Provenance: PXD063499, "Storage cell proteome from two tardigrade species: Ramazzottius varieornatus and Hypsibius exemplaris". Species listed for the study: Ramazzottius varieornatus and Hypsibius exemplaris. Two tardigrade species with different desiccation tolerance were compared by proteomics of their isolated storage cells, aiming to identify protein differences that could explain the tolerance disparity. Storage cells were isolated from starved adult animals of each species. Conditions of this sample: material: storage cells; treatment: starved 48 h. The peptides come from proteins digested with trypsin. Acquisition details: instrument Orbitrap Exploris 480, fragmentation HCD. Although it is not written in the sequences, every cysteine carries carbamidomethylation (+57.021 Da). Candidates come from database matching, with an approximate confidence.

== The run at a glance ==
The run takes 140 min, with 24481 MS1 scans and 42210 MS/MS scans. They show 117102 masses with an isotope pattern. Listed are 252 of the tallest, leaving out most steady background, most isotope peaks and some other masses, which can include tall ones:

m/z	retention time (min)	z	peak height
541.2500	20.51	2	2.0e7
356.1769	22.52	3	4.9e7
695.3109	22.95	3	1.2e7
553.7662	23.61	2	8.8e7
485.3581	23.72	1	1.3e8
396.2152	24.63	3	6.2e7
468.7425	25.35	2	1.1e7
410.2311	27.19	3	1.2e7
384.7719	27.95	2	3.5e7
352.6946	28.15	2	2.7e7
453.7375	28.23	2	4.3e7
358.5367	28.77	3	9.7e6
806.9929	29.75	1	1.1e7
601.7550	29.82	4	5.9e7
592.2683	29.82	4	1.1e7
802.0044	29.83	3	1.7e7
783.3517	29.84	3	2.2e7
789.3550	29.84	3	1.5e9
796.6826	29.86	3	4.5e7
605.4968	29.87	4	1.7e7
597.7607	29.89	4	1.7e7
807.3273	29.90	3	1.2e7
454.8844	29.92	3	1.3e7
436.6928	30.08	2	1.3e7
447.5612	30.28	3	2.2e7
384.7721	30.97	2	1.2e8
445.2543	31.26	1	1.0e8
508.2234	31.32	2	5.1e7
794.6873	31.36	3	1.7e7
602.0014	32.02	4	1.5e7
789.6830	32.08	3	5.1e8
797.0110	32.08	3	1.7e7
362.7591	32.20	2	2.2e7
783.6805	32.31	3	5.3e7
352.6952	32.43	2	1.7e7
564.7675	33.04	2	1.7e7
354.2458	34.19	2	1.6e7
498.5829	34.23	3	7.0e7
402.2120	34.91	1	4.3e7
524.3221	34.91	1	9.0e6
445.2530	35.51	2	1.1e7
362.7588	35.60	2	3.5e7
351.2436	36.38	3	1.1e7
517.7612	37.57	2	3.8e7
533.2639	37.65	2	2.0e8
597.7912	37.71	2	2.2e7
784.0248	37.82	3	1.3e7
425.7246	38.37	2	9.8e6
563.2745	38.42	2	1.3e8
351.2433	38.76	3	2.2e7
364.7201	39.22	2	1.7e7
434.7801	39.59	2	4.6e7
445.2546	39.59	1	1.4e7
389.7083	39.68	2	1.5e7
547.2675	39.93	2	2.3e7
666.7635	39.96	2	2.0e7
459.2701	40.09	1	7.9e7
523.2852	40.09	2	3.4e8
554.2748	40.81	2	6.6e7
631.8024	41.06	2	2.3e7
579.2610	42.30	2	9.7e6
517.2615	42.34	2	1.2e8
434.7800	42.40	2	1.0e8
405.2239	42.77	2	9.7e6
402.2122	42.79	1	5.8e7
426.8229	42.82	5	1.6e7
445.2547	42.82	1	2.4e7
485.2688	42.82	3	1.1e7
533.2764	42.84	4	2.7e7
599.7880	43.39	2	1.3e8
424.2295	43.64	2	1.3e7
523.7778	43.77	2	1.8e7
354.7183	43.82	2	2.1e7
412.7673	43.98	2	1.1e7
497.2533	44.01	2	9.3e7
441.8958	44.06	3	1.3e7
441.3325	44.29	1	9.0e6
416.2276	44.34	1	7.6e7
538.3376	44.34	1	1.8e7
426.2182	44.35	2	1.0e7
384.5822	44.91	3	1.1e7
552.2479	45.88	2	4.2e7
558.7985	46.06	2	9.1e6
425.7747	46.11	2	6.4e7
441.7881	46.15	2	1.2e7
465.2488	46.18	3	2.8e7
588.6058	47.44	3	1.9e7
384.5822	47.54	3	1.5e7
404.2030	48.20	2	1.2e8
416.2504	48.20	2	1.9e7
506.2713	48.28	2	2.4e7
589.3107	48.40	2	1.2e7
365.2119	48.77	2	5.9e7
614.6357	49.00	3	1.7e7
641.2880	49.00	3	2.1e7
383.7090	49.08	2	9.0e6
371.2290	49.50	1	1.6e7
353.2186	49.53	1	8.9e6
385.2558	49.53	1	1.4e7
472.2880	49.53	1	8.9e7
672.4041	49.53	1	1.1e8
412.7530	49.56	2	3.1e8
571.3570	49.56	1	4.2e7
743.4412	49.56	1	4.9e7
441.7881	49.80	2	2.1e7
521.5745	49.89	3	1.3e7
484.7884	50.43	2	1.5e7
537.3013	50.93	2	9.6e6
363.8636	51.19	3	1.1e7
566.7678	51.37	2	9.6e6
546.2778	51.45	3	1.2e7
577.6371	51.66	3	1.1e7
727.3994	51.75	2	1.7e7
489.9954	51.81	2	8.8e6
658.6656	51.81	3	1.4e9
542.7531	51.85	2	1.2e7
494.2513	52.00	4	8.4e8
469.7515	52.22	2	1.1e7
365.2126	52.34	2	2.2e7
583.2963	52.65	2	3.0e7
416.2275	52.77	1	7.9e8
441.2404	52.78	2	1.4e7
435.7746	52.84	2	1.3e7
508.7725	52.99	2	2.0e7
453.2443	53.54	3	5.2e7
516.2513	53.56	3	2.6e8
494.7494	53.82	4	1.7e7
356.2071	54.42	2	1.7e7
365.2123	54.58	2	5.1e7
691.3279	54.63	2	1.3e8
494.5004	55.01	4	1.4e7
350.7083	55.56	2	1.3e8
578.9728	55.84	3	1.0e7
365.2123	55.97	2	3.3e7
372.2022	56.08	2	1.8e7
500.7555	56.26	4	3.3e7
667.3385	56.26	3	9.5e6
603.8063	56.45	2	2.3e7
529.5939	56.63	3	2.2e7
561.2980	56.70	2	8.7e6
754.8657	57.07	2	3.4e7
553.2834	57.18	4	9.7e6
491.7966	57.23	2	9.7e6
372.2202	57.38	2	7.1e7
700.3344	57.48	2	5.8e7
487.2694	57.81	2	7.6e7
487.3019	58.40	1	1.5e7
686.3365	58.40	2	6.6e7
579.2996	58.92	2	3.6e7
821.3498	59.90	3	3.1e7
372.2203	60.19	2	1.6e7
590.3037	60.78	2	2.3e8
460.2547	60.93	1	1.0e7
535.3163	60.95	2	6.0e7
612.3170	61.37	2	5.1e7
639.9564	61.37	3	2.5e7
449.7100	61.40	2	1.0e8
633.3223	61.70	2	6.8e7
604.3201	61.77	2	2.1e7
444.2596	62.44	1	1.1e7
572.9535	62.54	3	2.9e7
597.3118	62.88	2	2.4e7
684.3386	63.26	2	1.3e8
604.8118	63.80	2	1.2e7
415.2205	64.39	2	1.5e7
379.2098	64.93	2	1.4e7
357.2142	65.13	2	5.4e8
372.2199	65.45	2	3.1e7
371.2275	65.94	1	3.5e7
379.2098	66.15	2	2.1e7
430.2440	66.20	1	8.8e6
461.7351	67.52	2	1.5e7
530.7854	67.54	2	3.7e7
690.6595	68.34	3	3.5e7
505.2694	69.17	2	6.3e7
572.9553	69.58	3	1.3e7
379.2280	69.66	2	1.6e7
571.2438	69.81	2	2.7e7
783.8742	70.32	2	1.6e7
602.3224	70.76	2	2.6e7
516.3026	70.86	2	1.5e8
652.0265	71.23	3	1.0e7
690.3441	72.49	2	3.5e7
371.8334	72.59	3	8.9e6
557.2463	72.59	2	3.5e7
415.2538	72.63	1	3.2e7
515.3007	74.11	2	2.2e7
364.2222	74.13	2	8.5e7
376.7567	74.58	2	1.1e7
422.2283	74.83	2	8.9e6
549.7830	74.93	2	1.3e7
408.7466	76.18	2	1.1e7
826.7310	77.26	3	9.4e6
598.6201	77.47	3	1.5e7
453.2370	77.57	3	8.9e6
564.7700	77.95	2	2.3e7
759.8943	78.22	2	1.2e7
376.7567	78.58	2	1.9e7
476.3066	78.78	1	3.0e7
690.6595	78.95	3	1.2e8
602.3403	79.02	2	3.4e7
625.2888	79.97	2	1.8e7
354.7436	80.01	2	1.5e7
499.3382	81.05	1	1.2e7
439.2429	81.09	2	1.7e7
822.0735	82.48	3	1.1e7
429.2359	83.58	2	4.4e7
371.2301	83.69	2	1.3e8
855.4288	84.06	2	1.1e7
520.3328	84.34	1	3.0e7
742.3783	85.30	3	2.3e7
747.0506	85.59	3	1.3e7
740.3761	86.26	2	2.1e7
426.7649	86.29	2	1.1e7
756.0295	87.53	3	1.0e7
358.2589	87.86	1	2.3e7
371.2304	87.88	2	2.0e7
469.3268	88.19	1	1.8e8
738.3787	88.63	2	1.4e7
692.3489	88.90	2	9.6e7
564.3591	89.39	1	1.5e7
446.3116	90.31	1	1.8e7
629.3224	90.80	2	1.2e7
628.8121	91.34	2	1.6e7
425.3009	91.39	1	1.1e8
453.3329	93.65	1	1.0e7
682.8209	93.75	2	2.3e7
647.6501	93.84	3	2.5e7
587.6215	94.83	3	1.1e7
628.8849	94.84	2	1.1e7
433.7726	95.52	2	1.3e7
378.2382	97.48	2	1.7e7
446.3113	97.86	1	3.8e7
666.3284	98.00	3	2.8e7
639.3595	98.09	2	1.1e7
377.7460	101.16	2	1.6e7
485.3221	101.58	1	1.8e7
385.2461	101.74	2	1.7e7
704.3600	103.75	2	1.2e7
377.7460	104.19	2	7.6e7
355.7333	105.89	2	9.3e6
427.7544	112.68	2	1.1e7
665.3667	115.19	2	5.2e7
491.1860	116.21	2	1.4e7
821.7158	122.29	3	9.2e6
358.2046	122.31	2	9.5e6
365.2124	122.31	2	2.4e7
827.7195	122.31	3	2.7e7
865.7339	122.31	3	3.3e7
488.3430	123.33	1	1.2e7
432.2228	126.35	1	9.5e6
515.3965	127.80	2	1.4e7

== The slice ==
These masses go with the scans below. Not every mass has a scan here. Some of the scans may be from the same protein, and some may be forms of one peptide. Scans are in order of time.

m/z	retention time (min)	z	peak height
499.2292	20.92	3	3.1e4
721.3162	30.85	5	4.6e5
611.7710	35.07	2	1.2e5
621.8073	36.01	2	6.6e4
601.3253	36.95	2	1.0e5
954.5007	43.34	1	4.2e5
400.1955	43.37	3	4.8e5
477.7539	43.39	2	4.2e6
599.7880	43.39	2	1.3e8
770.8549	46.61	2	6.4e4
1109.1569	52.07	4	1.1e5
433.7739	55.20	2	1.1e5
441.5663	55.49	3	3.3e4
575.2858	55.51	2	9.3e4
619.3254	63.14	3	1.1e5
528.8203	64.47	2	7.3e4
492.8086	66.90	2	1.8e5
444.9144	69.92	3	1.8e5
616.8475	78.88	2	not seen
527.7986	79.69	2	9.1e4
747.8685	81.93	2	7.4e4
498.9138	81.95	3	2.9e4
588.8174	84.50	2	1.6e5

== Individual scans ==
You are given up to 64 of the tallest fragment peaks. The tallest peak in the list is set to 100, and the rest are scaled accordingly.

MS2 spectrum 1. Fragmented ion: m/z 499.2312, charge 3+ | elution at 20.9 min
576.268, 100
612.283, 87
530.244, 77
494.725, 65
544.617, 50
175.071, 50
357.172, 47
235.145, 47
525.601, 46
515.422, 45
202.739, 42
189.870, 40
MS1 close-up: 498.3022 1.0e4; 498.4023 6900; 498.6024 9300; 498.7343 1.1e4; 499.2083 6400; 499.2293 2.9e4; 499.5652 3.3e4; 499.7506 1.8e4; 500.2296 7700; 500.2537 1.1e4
Peaks accounted for: 576.268 -> y6+; 357.172 -> y7++; 494.725 -> y10++; 530.244 -> y11++; 175.071 -> b2+
Candidate: SSVYASSTHSEGGAR
Est. probability: 90%

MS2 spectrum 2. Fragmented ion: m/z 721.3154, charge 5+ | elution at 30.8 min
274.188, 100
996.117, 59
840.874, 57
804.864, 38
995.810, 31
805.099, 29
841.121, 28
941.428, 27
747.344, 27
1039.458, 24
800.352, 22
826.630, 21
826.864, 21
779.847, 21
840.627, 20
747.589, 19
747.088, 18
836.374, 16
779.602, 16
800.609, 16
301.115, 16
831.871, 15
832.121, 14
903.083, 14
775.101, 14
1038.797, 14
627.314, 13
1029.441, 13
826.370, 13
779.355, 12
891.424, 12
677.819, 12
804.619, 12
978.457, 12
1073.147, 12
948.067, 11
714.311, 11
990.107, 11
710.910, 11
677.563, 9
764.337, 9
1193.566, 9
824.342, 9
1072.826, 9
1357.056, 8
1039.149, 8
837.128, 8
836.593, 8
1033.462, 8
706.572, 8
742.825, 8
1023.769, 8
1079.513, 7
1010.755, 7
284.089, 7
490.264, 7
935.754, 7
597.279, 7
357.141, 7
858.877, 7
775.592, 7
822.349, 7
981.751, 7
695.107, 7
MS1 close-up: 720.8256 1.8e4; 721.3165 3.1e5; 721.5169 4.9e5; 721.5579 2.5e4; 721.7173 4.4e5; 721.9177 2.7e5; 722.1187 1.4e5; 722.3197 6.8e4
Peaks accounted for: 274.188 -> y2+; 490.264 -> y4+; 627.314 -> y5+; 891.424 -> y7+; 978.457 -> y8+; 1079.513 -> y9+; 1193.566 -> y10+; 597.279 -> y10++; 903.083 -> y22+++; 941.428 -> y23+++; 1038.797 -> y25+++; 301.115 -> b3+; 284.089 -> b3-NH3+
Candidate: DQGSTEYDANQRQEQHQEQHNTSYTHTDVR
Est. probability: 90%

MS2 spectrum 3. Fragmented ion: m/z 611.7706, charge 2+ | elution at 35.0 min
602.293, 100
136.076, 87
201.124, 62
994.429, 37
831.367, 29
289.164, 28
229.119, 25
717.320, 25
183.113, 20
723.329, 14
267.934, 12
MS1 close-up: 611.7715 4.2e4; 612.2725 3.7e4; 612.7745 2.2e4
Peaks accounted for: 289.164 -> y2+; 602.293 -> y5+; 717.320 -> y6+; 831.367 -> y7+; 994.429 -> y8+; 229.119 -> b2+; 201.124 -> a2+; 136.076 -> immonium Y
Candidate: EVYNDPTDNR
Est. probability: 99%

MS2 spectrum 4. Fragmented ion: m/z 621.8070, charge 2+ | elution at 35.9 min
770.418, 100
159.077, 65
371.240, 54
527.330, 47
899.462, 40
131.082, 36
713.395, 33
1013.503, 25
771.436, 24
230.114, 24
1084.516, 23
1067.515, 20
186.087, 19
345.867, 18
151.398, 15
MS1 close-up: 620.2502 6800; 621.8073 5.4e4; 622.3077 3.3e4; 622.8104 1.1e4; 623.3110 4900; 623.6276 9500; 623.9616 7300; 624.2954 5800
Peaks accounted for: 371.240 -> y3+; 527.330 -> y5+; 713.395 -> y7+; 770.418 -> y8+; 899.462 -> y9+; 1013.503 -> y10+; 159.077 -> b2+; 230.114 -> b3+; 1067.515 -> y11-NH3+; 131.082 -> a2+; 186.087 -> internal AN
Candidate: SAANEGADGVPVR
Est. probability: 99%

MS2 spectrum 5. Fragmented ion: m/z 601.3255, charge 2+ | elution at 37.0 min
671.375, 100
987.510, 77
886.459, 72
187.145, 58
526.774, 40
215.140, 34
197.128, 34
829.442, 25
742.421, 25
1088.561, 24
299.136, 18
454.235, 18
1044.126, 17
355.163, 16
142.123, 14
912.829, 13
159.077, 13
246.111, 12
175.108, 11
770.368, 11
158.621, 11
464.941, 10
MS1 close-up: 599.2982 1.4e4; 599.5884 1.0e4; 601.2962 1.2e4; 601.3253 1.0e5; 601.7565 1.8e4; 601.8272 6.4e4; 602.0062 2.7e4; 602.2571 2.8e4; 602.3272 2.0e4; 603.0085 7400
Peaks accounted for: 671.375 -> y7+; 829.442 -> y9+; 886.459 -> y10+; 987.510 -> y11+; 1088.561 -> y12+; 215.140 -> b2+; 197.128 -> b2-H2O+; 187.145 -> a2+; 159.077 -> internal TG; 246.111 -> internal TGS; 355.163 -> internal PAAD
Candidate: ITTGSAPAADVAK
Est. probability: 99%

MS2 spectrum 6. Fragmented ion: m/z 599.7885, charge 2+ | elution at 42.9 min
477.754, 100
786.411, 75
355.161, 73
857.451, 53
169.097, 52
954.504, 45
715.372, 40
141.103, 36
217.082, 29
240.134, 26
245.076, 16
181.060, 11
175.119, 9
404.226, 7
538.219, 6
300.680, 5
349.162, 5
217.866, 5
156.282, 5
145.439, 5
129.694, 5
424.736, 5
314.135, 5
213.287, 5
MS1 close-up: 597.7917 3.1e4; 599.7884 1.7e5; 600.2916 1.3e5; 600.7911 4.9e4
Peaks accounted for: 175.119 -> y1+; 404.226 -> y4+; 300.680 -> y6++; 715.372 -> y7+; 786.411 -> y8+; 857.451 -> y9+; 954.504 -> y10+; 477.754 -> y10++; 245.076 -> b2+; 217.082 -> a2+; 314.135 -> a3+; 141.103 -> internal PA-CO; 169.097 -> internal PA; 240.134 -> internal PAA; 355.161 -> internal PAAD
Candidate: DEPAADPVSAAR
Est. probability: 99%

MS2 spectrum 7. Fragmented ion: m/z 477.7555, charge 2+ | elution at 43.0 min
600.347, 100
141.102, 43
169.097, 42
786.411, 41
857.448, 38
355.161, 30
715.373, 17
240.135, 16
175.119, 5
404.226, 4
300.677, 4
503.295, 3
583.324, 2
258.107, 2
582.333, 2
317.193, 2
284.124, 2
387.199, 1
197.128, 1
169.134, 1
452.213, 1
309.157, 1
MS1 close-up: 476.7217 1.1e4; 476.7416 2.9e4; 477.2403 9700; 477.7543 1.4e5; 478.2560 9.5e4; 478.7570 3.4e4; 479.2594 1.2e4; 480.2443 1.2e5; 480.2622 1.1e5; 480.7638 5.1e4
Relative to scan 6, this peptide measures about 244.07 Da lighter. The two peak together, so the shorter may have broken off the longer in the ion source. Recurring here: that scan's y1+, y4+, y6++, y7+, y8+ and y9+.
Peaks accounted for: 175.119 -> y1+; 317.193 -> y3+; 404.226 -> y4+; 503.295 -> y5+; 600.347 -> y6+; 300.677 -> y6++; 715.373 -> y7+; 786.411 -> y8+; 857.448 -> y9+; 169.097 -> b2+; 240.135 -> b3+; 355.161 -> b4+; 452.213 -> b5+; 387.199 -> y4-NH3+; 582.333 -> y6-H2O+; 583.324 -> y6-NH3+; 141.102 -> a2+; 169.134 -> internal PV-CO; 197.128 -> internal PV; 258.107 -> internal AAD; 284.124 -> internal ADP
Candidate: PAADPVSAAR
Est. probability: 99%

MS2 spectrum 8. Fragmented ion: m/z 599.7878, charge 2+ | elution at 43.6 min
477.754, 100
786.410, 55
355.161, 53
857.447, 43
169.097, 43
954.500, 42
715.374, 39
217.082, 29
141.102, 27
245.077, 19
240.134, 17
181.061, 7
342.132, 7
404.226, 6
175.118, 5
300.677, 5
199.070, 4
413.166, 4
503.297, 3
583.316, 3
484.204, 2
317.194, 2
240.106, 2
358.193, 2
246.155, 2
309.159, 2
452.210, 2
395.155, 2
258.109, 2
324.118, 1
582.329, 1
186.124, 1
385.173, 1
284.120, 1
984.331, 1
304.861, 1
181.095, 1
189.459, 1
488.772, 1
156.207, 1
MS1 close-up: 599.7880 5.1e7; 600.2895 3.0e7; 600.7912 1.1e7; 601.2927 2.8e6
Same precursor as scan 6. Shared peaks include that scan's y1+, y4+, y6++, y7+, y8+, y9+, y10+ and y10++.
Peaks accounted for: 175.118 -> y1+; 246.155 -> y2+; 317.194 -> y3+; 404.226 -> y4+; 503.297 -> y5+; 300.677 -> y6++; 715.374 -> y7+; 358.193 -> y7++; 786.410 -> y8+; 857.447 -> y9+; 954.500 -> y10+; 477.754 -> y10++; 245.077 -> b2+; 342.132 -> b3+; 413.166 -> b4+; 484.204 -> b5+; 583.316 -> y6-NH3+; 324.118 -> b3-H2O+; 395.155 -> b4-H2O+; 217.082 -> a2+; 385.173 -> a4+; 141.102 -> internal PA-CO; 169.097 -> internal PA; 240.134 -> internal PAA; 258.109 -> internal AAD; 355.161 -> internal PAAD
Candidate: DEPAADPVSAAR
Est. probability: 99%

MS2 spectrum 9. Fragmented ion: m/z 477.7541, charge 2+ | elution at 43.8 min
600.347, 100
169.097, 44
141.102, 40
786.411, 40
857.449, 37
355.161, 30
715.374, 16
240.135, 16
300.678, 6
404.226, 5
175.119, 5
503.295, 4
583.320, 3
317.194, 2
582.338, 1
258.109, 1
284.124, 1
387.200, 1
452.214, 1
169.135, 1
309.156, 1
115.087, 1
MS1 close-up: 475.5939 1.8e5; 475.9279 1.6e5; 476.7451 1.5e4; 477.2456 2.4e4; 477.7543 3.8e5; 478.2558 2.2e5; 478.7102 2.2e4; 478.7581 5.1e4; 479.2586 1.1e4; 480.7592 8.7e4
The same precursor as scan 7. The peaks in common include scan 7's y3+, y4+, y5+, y6+, y6++, y7+, y8+ and y9+.
Peaks accounted for: 175.119 -> y1+; 317.194 -> y3+; 404.226 -> y4+; 503.295 -> y5+; 600.347 -> y6+; 300.678 -> y6++; 715.374 -> y7+; 786.411 -> y8+; 857.449 -> y9+; 169.097 -> b2+; 240.135 -> b3+; 355.161 -> b4+; 452.214 -> b5+; 387.200 -> y4-NH3+; 582.338 -> y6-H2O+; 583.320 -> y6-NH3+; 141.102 -> a2+; 258.109 -> internal AAD; 284.124 -> internal ADP
Candidate: PAADPVSAAR
Est. probability: 99%

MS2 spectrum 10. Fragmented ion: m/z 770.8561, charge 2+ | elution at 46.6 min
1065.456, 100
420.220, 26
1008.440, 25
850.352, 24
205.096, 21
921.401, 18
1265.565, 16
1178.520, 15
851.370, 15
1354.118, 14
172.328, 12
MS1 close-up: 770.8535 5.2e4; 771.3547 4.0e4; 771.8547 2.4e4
Peaks accounted for: 420.220 -> y4+; 850.352 -> y8+; 921.401 -> y9+; 1008.440 -> y10+; 1065.456 -> y11+; 1265.565 -> y13+; 205.096 -> b2+; 1178.520 -> b13+
Candidate: FGASLGSASNNDGTSR
Est. probability: 99%

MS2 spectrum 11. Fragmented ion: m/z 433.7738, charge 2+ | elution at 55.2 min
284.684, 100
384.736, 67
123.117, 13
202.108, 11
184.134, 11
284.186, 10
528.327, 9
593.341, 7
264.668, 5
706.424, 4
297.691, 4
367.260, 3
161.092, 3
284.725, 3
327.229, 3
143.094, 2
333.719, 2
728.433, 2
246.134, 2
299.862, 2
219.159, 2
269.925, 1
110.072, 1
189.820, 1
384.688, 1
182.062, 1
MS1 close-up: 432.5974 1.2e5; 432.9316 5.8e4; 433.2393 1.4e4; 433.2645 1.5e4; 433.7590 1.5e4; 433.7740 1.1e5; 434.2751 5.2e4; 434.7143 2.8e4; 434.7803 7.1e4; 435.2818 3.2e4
Peaks accounted for: none
Candidate: no reliable match

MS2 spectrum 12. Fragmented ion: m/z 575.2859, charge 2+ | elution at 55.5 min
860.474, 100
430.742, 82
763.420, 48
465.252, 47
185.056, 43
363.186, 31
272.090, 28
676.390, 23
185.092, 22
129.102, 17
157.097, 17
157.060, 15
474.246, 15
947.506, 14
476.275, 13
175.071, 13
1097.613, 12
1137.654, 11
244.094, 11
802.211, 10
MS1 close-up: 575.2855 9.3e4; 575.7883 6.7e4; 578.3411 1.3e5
Peaks accounted for: 363.186 -> y3+; 476.275 -> y4+; 676.390 -> y6+; 763.420 -> y7+; 860.474 -> y8+; 430.742 -> y8++; 947.506 -> y9+; 129.102 -> y1-H2O+; 465.252 -> y9-H2O++; 185.056 -> b2-H2O+; 272.090 -> b3-H2O+; 175.071 -> a2+; 157.097 -> internal SP-CO; 185.092 -> internal SP
Candidate: DSSPSSLISEK
Est. probability: 99%

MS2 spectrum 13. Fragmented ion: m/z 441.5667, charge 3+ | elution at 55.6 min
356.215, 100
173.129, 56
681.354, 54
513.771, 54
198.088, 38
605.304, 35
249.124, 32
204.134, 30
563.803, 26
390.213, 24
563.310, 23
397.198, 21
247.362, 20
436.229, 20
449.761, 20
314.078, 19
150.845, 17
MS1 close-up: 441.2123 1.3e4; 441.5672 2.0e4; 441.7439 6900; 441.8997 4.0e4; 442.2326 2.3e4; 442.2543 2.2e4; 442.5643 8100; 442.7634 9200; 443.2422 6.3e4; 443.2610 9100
Peaks accounted for: none
Candidate: not identified

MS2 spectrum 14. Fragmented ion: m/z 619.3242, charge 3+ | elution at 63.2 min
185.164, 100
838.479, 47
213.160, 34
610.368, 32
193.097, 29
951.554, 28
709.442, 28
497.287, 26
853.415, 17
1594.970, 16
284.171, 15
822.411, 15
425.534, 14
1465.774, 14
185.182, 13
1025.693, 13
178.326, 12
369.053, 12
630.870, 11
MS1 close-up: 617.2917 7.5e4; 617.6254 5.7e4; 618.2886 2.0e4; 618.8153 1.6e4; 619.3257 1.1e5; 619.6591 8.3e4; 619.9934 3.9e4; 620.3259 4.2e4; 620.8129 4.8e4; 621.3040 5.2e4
Peaks accounted for: 284.171 -> y2+; 497.287 -> y4+; 610.368 -> y5+; 709.442 -> y6+; 838.479 -> y7+; 951.554 -> y8+; 822.411 -> y14++; 213.160 -> b2+; 185.164 -> a2+
Candidate: LVESNSM[Oxidation]QLEVIVNHK
Est. probability: 90%

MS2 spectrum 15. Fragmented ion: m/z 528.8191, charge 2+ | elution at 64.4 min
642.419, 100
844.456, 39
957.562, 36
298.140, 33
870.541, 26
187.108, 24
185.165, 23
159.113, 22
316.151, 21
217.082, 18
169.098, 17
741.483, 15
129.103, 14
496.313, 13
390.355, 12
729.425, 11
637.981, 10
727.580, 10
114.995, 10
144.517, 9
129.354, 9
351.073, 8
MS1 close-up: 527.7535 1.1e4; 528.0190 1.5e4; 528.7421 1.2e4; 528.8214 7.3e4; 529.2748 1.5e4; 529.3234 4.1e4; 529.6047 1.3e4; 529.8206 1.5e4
Peaks accounted for: 642.419 -> y6+; 741.483 -> y7+; 957.562 -> y9+; 187.108 -> b2+; 316.151 -> b3+; 129.103 -> y1-H2O+; 169.098 -> b2-H2O+; 298.140 -> b3-H2O+; 159.113 -> a2+; 217.082 -> internal SE; 496.313 -> internal PLTLA
Candidate: VSEVPLTLAK
Est. probability: 90%

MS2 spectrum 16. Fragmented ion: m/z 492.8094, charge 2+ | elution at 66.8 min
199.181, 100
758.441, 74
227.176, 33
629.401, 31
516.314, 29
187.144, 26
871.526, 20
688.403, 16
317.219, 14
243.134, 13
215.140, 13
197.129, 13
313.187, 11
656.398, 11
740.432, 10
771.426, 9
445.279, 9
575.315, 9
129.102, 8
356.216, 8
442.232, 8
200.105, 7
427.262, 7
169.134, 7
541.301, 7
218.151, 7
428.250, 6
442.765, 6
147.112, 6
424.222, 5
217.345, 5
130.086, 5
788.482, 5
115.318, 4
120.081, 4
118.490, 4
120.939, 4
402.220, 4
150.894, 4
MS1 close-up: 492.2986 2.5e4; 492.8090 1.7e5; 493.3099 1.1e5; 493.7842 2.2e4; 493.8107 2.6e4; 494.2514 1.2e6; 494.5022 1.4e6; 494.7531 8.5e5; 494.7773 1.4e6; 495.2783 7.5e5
Peaks accounted for: 147.112 -> y1+; 218.151 -> y2+; 317.219 -> y3+; 445.279 -> y4+; 516.314 -> y5+; 629.401 -> y6+; 758.441 -> y7+; 871.526 -> y8+; 227.176 -> b2+; 356.216 -> b3+; 129.102 -> y1-H2O+; 130.086 -> y1-NH3+; 428.250 -> y4-NH3+; 740.432 -> y7-H2O+; 427.262 -> y8-H2O++; 199.181 -> a2+; 200.105 -> internal AQ; 215.140 -> internal LE-CO; 243.134 -> internal LE; 313.187 -> internal IAQ; 442.232 -> internal EIAQ
Candidate: LLEIAQVAK
Est. probability: 99%

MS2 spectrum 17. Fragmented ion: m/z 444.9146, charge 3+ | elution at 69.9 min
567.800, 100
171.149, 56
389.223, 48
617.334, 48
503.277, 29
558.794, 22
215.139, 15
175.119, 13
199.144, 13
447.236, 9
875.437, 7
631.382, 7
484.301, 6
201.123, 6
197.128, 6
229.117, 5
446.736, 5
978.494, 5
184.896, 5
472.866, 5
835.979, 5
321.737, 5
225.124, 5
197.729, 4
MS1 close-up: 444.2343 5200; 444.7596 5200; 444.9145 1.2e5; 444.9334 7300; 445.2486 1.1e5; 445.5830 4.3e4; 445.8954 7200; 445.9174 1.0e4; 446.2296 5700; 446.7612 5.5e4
Peaks accounted for: 175.119 -> y1+; 389.223 -> y6++; 446.736 -> y7++; 503.277 -> y8++; 567.800 -> y9++; 617.334 -> y10++; 199.144 -> b2+; 484.301 -> y4-NH3+; 875.437 -> y7-NH3+; 558.794 -> y9-H2O++; 171.149 -> a2+; 201.123 -> internal VE-CO; 229.117 -> internal VE
Candidate: VVELDFEAVRR
Est. probability: 99%

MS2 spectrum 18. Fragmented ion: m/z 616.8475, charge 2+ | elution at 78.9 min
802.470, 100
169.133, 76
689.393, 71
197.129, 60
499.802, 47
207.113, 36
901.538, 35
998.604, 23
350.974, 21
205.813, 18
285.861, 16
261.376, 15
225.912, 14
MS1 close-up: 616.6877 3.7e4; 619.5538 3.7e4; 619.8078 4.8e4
Peaks accounted for: 689.393 -> y7+; 802.470 -> y8+; 901.538 -> y9+; 998.604 -> y10+; 499.802 -> y10++; 207.113 -> a2+; 169.133 -> internal PV-CO; 197.129 -> internal PV
Candidate: FSPVIGTDGVIK
Est. probability: 90%

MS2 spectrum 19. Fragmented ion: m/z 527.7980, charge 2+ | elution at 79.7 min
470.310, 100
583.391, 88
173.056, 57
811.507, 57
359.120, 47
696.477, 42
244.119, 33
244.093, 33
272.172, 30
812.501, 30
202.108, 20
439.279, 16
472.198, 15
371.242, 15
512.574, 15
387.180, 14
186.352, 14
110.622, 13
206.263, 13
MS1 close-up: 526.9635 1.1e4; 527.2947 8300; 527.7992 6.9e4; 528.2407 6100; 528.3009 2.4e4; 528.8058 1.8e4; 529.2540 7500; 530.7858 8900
Peaks accounted for: 272.172 -> y2+; 371.242 -> y3+; 470.310 -> y4+; 583.391 -> y5+; 696.477 -> y6+; 811.507 -> y7+; 173.056 -> b2+; 244.093 -> b3+; 359.120 -> b4+
Candidate: DGADLIVVPR
Est. probability: 99%

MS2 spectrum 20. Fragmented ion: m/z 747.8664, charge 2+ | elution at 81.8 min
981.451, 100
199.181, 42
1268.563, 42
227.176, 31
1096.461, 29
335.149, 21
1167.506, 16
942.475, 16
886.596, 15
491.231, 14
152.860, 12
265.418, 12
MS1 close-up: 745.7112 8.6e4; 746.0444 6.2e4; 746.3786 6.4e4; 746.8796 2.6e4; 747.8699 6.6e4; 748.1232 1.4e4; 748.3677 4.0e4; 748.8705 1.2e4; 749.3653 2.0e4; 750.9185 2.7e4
Peaks accounted for: 335.149 -> y2+; 981.451 -> y8+; 491.231 -> y8++; 1096.461 -> y9+; 1167.506 -> y10+; 1268.563 -> y11+; 227.176 -> b2+; 199.181 -> a2+
Candidate: ILTADPSTFVDCR
Est. probability: 90%

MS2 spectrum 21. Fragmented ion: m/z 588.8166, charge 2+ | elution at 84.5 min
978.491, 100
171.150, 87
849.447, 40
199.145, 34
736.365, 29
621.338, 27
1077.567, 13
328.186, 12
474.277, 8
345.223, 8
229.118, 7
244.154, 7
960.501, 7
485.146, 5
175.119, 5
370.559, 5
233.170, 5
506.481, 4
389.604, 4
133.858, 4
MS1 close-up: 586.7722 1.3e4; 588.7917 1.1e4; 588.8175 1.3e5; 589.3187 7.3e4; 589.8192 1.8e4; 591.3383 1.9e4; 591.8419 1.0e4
Peaks accounted for: 175.119 -> y1+; 345.223 -> y3+; 621.338 -> y5+; 736.365 -> y6+; 849.447 -> y7+; 978.491 -> y8+; 1077.567 -> y9+; 199.145 -> b2+; 328.186 -> b3+; 171.150 -> a2+; 229.118 -> internal VE
Candidate: VVELDFEAVR
Est. probability: 99%

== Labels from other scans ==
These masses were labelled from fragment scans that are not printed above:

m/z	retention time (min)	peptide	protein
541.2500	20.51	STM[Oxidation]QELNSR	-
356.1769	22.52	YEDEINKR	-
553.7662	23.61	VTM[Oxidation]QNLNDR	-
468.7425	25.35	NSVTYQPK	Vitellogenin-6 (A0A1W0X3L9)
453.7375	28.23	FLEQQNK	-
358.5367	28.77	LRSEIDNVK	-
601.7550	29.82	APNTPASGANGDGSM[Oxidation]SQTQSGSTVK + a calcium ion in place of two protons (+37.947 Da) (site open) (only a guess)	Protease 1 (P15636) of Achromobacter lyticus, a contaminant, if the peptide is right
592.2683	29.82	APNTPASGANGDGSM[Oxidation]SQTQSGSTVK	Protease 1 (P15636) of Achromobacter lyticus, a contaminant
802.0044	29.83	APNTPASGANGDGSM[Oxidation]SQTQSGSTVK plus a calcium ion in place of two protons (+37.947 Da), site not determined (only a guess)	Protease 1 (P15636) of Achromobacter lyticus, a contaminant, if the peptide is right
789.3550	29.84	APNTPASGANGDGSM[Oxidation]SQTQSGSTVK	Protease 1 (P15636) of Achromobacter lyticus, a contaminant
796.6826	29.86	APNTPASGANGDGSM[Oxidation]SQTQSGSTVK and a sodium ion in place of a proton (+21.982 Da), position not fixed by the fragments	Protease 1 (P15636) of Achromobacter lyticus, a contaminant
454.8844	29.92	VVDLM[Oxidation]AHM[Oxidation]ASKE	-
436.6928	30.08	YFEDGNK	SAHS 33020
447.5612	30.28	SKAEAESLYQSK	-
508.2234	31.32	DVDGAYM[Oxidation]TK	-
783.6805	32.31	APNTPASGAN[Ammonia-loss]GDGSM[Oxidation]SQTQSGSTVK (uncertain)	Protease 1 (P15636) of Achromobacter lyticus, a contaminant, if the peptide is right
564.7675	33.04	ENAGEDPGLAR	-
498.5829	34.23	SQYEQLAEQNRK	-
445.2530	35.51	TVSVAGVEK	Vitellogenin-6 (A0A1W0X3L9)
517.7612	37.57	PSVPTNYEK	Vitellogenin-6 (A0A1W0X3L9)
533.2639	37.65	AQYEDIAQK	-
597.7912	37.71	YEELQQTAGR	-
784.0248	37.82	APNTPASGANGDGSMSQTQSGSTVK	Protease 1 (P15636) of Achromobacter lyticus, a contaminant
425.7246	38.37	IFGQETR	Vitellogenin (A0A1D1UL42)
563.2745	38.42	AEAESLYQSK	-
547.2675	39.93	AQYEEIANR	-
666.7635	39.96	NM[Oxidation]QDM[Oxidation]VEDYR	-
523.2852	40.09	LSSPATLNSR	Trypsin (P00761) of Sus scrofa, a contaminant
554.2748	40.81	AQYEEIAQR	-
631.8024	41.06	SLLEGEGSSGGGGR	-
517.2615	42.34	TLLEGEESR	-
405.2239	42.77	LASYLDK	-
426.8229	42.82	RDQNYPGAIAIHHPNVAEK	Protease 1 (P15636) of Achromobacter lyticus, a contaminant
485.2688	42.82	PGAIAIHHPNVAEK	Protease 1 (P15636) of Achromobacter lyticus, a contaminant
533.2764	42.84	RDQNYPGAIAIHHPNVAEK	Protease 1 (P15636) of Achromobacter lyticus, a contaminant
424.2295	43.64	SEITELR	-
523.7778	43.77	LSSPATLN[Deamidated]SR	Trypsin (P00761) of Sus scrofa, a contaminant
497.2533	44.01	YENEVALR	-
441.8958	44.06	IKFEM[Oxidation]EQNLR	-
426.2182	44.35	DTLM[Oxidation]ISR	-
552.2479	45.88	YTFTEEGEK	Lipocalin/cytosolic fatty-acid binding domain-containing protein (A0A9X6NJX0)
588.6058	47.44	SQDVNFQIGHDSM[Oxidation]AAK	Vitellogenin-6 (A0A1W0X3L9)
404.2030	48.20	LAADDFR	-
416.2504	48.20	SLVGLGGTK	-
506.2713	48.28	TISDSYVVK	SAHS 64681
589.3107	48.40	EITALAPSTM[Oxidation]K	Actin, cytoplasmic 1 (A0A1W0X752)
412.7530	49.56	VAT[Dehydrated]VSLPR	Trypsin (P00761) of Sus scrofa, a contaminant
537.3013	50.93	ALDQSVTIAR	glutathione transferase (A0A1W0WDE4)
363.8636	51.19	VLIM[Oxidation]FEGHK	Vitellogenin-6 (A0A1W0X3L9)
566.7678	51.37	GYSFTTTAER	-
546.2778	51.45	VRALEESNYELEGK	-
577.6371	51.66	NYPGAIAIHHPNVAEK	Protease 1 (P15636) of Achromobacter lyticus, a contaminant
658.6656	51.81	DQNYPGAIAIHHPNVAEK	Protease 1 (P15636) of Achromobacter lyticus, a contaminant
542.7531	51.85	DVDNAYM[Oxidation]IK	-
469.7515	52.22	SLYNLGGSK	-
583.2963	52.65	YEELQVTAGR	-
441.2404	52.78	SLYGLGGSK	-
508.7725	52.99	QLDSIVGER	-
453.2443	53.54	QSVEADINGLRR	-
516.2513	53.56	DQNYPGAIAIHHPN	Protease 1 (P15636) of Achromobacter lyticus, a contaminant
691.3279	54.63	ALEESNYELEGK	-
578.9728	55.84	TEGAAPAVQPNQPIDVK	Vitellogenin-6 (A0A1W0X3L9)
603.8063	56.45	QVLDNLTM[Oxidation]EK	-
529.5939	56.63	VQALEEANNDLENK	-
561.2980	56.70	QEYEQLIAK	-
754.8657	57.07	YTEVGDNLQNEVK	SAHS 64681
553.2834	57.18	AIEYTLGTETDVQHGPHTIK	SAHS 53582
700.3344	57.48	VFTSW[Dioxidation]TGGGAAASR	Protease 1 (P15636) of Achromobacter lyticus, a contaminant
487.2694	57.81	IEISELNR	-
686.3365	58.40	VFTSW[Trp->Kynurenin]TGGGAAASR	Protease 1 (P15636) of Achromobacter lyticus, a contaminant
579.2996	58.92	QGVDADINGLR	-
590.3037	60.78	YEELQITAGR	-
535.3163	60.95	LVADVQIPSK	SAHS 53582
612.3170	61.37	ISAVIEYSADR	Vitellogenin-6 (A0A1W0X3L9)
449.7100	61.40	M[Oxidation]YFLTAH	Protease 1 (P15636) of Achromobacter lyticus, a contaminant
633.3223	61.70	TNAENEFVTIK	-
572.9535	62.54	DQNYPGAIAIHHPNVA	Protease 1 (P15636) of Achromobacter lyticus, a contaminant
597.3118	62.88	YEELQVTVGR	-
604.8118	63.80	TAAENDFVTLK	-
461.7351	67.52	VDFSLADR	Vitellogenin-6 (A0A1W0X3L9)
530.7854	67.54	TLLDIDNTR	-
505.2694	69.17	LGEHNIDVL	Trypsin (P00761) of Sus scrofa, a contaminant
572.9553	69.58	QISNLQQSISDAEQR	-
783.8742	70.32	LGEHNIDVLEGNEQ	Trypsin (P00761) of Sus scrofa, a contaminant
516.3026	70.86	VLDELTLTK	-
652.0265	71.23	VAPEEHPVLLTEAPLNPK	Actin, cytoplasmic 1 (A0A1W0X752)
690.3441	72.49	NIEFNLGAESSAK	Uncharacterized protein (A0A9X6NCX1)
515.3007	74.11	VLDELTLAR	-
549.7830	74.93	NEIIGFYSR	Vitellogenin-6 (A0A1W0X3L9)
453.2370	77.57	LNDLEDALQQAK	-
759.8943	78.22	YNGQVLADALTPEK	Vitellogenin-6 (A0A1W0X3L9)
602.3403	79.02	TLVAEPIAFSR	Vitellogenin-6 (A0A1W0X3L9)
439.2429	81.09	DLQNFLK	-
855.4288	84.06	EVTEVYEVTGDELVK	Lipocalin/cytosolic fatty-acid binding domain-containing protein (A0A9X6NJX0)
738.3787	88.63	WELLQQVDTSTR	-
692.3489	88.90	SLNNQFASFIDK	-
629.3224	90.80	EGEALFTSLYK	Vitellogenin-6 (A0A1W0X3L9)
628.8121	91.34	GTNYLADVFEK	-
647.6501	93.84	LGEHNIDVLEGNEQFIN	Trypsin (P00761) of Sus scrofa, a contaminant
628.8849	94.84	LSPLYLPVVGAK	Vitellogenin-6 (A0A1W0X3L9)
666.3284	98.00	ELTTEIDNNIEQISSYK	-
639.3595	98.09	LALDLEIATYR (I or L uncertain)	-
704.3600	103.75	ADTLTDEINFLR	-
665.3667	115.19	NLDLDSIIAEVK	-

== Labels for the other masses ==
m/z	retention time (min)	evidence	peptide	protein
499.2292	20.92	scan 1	SSVYASSTHSEGGAR	Nuclear pore complex protein Nup98-Nup96 (A0A1W0WV83)
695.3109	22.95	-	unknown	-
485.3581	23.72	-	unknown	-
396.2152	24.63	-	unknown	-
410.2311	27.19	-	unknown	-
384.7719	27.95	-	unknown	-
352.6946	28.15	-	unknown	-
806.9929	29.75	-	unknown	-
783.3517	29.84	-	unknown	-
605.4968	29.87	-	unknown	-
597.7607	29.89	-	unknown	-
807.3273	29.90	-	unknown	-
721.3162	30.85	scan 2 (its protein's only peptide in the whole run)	DQGSTEYDANQRQEQHQEQHNTSYTHTDVR	CAHS2 (rests on one peptide)
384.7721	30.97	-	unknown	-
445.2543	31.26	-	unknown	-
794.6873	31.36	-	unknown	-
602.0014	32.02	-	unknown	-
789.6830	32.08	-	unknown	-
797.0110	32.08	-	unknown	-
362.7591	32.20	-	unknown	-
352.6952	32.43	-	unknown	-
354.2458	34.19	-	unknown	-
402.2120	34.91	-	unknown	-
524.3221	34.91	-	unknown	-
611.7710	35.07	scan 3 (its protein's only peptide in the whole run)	EVYNDPTDNR	Ras-related protein Rab-25 (A0A1W0WDD3) (rests on one peptide)
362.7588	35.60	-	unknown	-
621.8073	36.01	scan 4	SAANEGADGVPVR	Protein phosphatase 1 regulatory subunit 7 (A0A1W0WJC1)
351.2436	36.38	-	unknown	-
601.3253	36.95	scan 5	ITTGSAPAADVAK	Apoptosis inhibitor 5 (A0A1W0WE66)
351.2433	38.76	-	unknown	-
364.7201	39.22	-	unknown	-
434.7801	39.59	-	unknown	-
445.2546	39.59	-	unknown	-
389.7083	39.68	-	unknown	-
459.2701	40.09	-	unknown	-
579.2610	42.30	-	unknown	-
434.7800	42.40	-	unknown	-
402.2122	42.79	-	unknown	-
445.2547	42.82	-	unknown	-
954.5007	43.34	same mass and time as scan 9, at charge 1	PAADPVSAAR	Uncharacterized protein (A0A1W0WUT3)
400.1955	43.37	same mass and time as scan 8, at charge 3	DEPAADPVSAAR	Uncharacterized protein (A0A1W0WUT3)
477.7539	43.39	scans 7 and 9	PAADPVSAAR	Uncharacterized protein (A0A1W0WUT3)
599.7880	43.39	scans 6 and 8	DEPAADPVSAAR	Uncharacterized protein (A0A1W0WUT3)
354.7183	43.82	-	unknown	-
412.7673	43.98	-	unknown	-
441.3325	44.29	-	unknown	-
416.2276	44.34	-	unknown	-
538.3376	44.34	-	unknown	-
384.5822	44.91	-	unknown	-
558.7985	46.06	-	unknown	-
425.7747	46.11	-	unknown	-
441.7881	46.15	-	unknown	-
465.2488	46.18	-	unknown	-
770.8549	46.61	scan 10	FGASLGSASNNDGTSR	Apoptosis inhibitor 5 (A0A1W0WE66)
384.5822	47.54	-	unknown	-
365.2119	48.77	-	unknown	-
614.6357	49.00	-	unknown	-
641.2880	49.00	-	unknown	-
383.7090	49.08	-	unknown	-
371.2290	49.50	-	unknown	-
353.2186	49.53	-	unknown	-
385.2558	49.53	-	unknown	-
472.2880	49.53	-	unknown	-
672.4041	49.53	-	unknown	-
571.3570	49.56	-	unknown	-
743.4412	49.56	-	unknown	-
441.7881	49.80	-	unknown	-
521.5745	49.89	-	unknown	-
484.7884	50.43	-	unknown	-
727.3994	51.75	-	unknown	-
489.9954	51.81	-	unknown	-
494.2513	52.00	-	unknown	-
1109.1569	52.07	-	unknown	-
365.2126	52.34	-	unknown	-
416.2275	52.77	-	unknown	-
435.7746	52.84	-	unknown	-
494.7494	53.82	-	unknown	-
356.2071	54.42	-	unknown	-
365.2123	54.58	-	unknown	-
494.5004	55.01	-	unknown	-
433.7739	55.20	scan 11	unknown	-
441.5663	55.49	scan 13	unknown	-
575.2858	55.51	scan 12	DSSPSSLISEK	Apoptosis inhibitor 5 (A0A1W0WE66)
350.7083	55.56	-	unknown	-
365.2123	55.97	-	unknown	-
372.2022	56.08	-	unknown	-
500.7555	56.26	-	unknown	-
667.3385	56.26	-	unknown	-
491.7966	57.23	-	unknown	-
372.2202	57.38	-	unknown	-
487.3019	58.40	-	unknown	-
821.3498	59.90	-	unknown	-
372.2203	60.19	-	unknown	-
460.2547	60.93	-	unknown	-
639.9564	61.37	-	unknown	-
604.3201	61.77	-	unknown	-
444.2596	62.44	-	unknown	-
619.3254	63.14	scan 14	LVESNSM[Oxidation]QLEVIVNHK	UTP--glucose-1-phosphate uridylyltransferase (A0A1W0WTU7)
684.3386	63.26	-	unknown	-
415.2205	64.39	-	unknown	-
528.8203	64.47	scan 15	VSEVPLTLAK	Protein phosphatase 1 regulatory subunit 7 (A0A1W0WJC1)
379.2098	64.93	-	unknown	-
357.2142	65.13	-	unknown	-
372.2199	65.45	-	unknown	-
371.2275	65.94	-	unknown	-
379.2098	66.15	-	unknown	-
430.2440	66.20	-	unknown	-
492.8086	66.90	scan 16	LLEIAQVAK	UTP--glucose-1-phosphate uridylyltransferase (A0A1W0WTU7)
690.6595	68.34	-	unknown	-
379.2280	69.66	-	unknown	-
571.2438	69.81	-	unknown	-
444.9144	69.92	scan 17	VVELDFEAVRR	CN hydrolase domain-containing protein (A0A9X6NE82)
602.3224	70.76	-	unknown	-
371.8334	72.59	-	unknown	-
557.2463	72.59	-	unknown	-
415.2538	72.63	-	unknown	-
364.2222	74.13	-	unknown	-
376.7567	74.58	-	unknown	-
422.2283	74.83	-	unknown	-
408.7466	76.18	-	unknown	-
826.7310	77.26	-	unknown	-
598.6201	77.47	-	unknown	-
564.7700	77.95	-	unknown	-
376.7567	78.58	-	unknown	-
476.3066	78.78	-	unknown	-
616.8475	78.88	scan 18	FSPVIGTDGVIK	Nuclear pore complex protein Nup98-Nup96 (A0A1W0WV83)
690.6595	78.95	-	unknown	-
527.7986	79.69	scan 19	DGADLIVVPR	CN hydrolase domain-containing protein (A0A9X6NE82)
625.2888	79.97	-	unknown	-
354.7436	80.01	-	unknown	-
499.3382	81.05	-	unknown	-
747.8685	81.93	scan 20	ILTADPSTFVDCR	Uncharacterized protein (A0A1W0WUT3)
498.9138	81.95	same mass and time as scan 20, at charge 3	ILTADPSTFVDCR	Uncharacterized protein (A0A1W0WUT3)
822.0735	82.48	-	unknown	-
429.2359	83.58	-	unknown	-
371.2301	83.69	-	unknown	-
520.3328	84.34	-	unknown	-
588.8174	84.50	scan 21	VVELDFEAVR	CN hydrolase domain-containing protein (A0A9X6NE82)
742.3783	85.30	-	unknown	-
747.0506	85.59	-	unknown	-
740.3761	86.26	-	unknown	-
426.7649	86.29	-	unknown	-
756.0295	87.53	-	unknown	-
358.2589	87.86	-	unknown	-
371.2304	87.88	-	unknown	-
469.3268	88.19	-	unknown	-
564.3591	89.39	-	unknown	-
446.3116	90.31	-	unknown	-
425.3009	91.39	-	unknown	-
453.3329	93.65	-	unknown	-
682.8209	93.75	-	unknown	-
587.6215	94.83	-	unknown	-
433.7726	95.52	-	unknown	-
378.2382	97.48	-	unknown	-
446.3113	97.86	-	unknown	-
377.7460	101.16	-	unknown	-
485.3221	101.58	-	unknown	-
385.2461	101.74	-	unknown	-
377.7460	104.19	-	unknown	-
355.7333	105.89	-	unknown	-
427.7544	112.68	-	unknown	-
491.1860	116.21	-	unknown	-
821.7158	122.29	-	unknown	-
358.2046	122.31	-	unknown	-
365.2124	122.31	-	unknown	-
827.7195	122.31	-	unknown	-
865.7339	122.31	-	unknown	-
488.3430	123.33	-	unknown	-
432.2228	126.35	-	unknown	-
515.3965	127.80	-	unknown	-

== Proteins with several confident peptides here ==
- Scans 1 and 18: 2 peptides of Nuclear pore complex protein Nup98-Nup96 (BV898_06751, A0A1W0WV83). These scans cover residues 229-240 and 722-736 of its 1736 residues.
- Scans 4 and 15: 2 peptides of Protein phosphatase 1 regulatory subunit 7 (BV898_10502, A0A1W0WJC1). These scans cover residues 25-37 and 63-72 of its 345 residues.
- Scans 5, 10 and 12: 3 peptides of Apoptosis inhibitor 5 (BV898_12319, A0A1W0WE66). These scans cover residues 448-458, 518-530 and 538-553 of its 560 residues.
- Scans 6, 7, 8, 9 and 20: 3 peptides of Uncharacterized protein (BV898_07018, A0A1W0WUT3). These scans cover residues 18-29 and 36-48 of its 186 residues.
- Scans 14 and 16: 2 peptides of UTP--glucose-1-phosphate uridylyltransferase (BV898_07251, A0A1W0WTU7). These scans cover residues 420-428 and 458-473 of its 625 residues.
- Scans 17, 19 and 21: 3 peptides of CN hydrolase domain-containing protein (BV898_16967, A0A9X6NE82). These scans cover residues 164-173 and 239-249 of its 261 residues.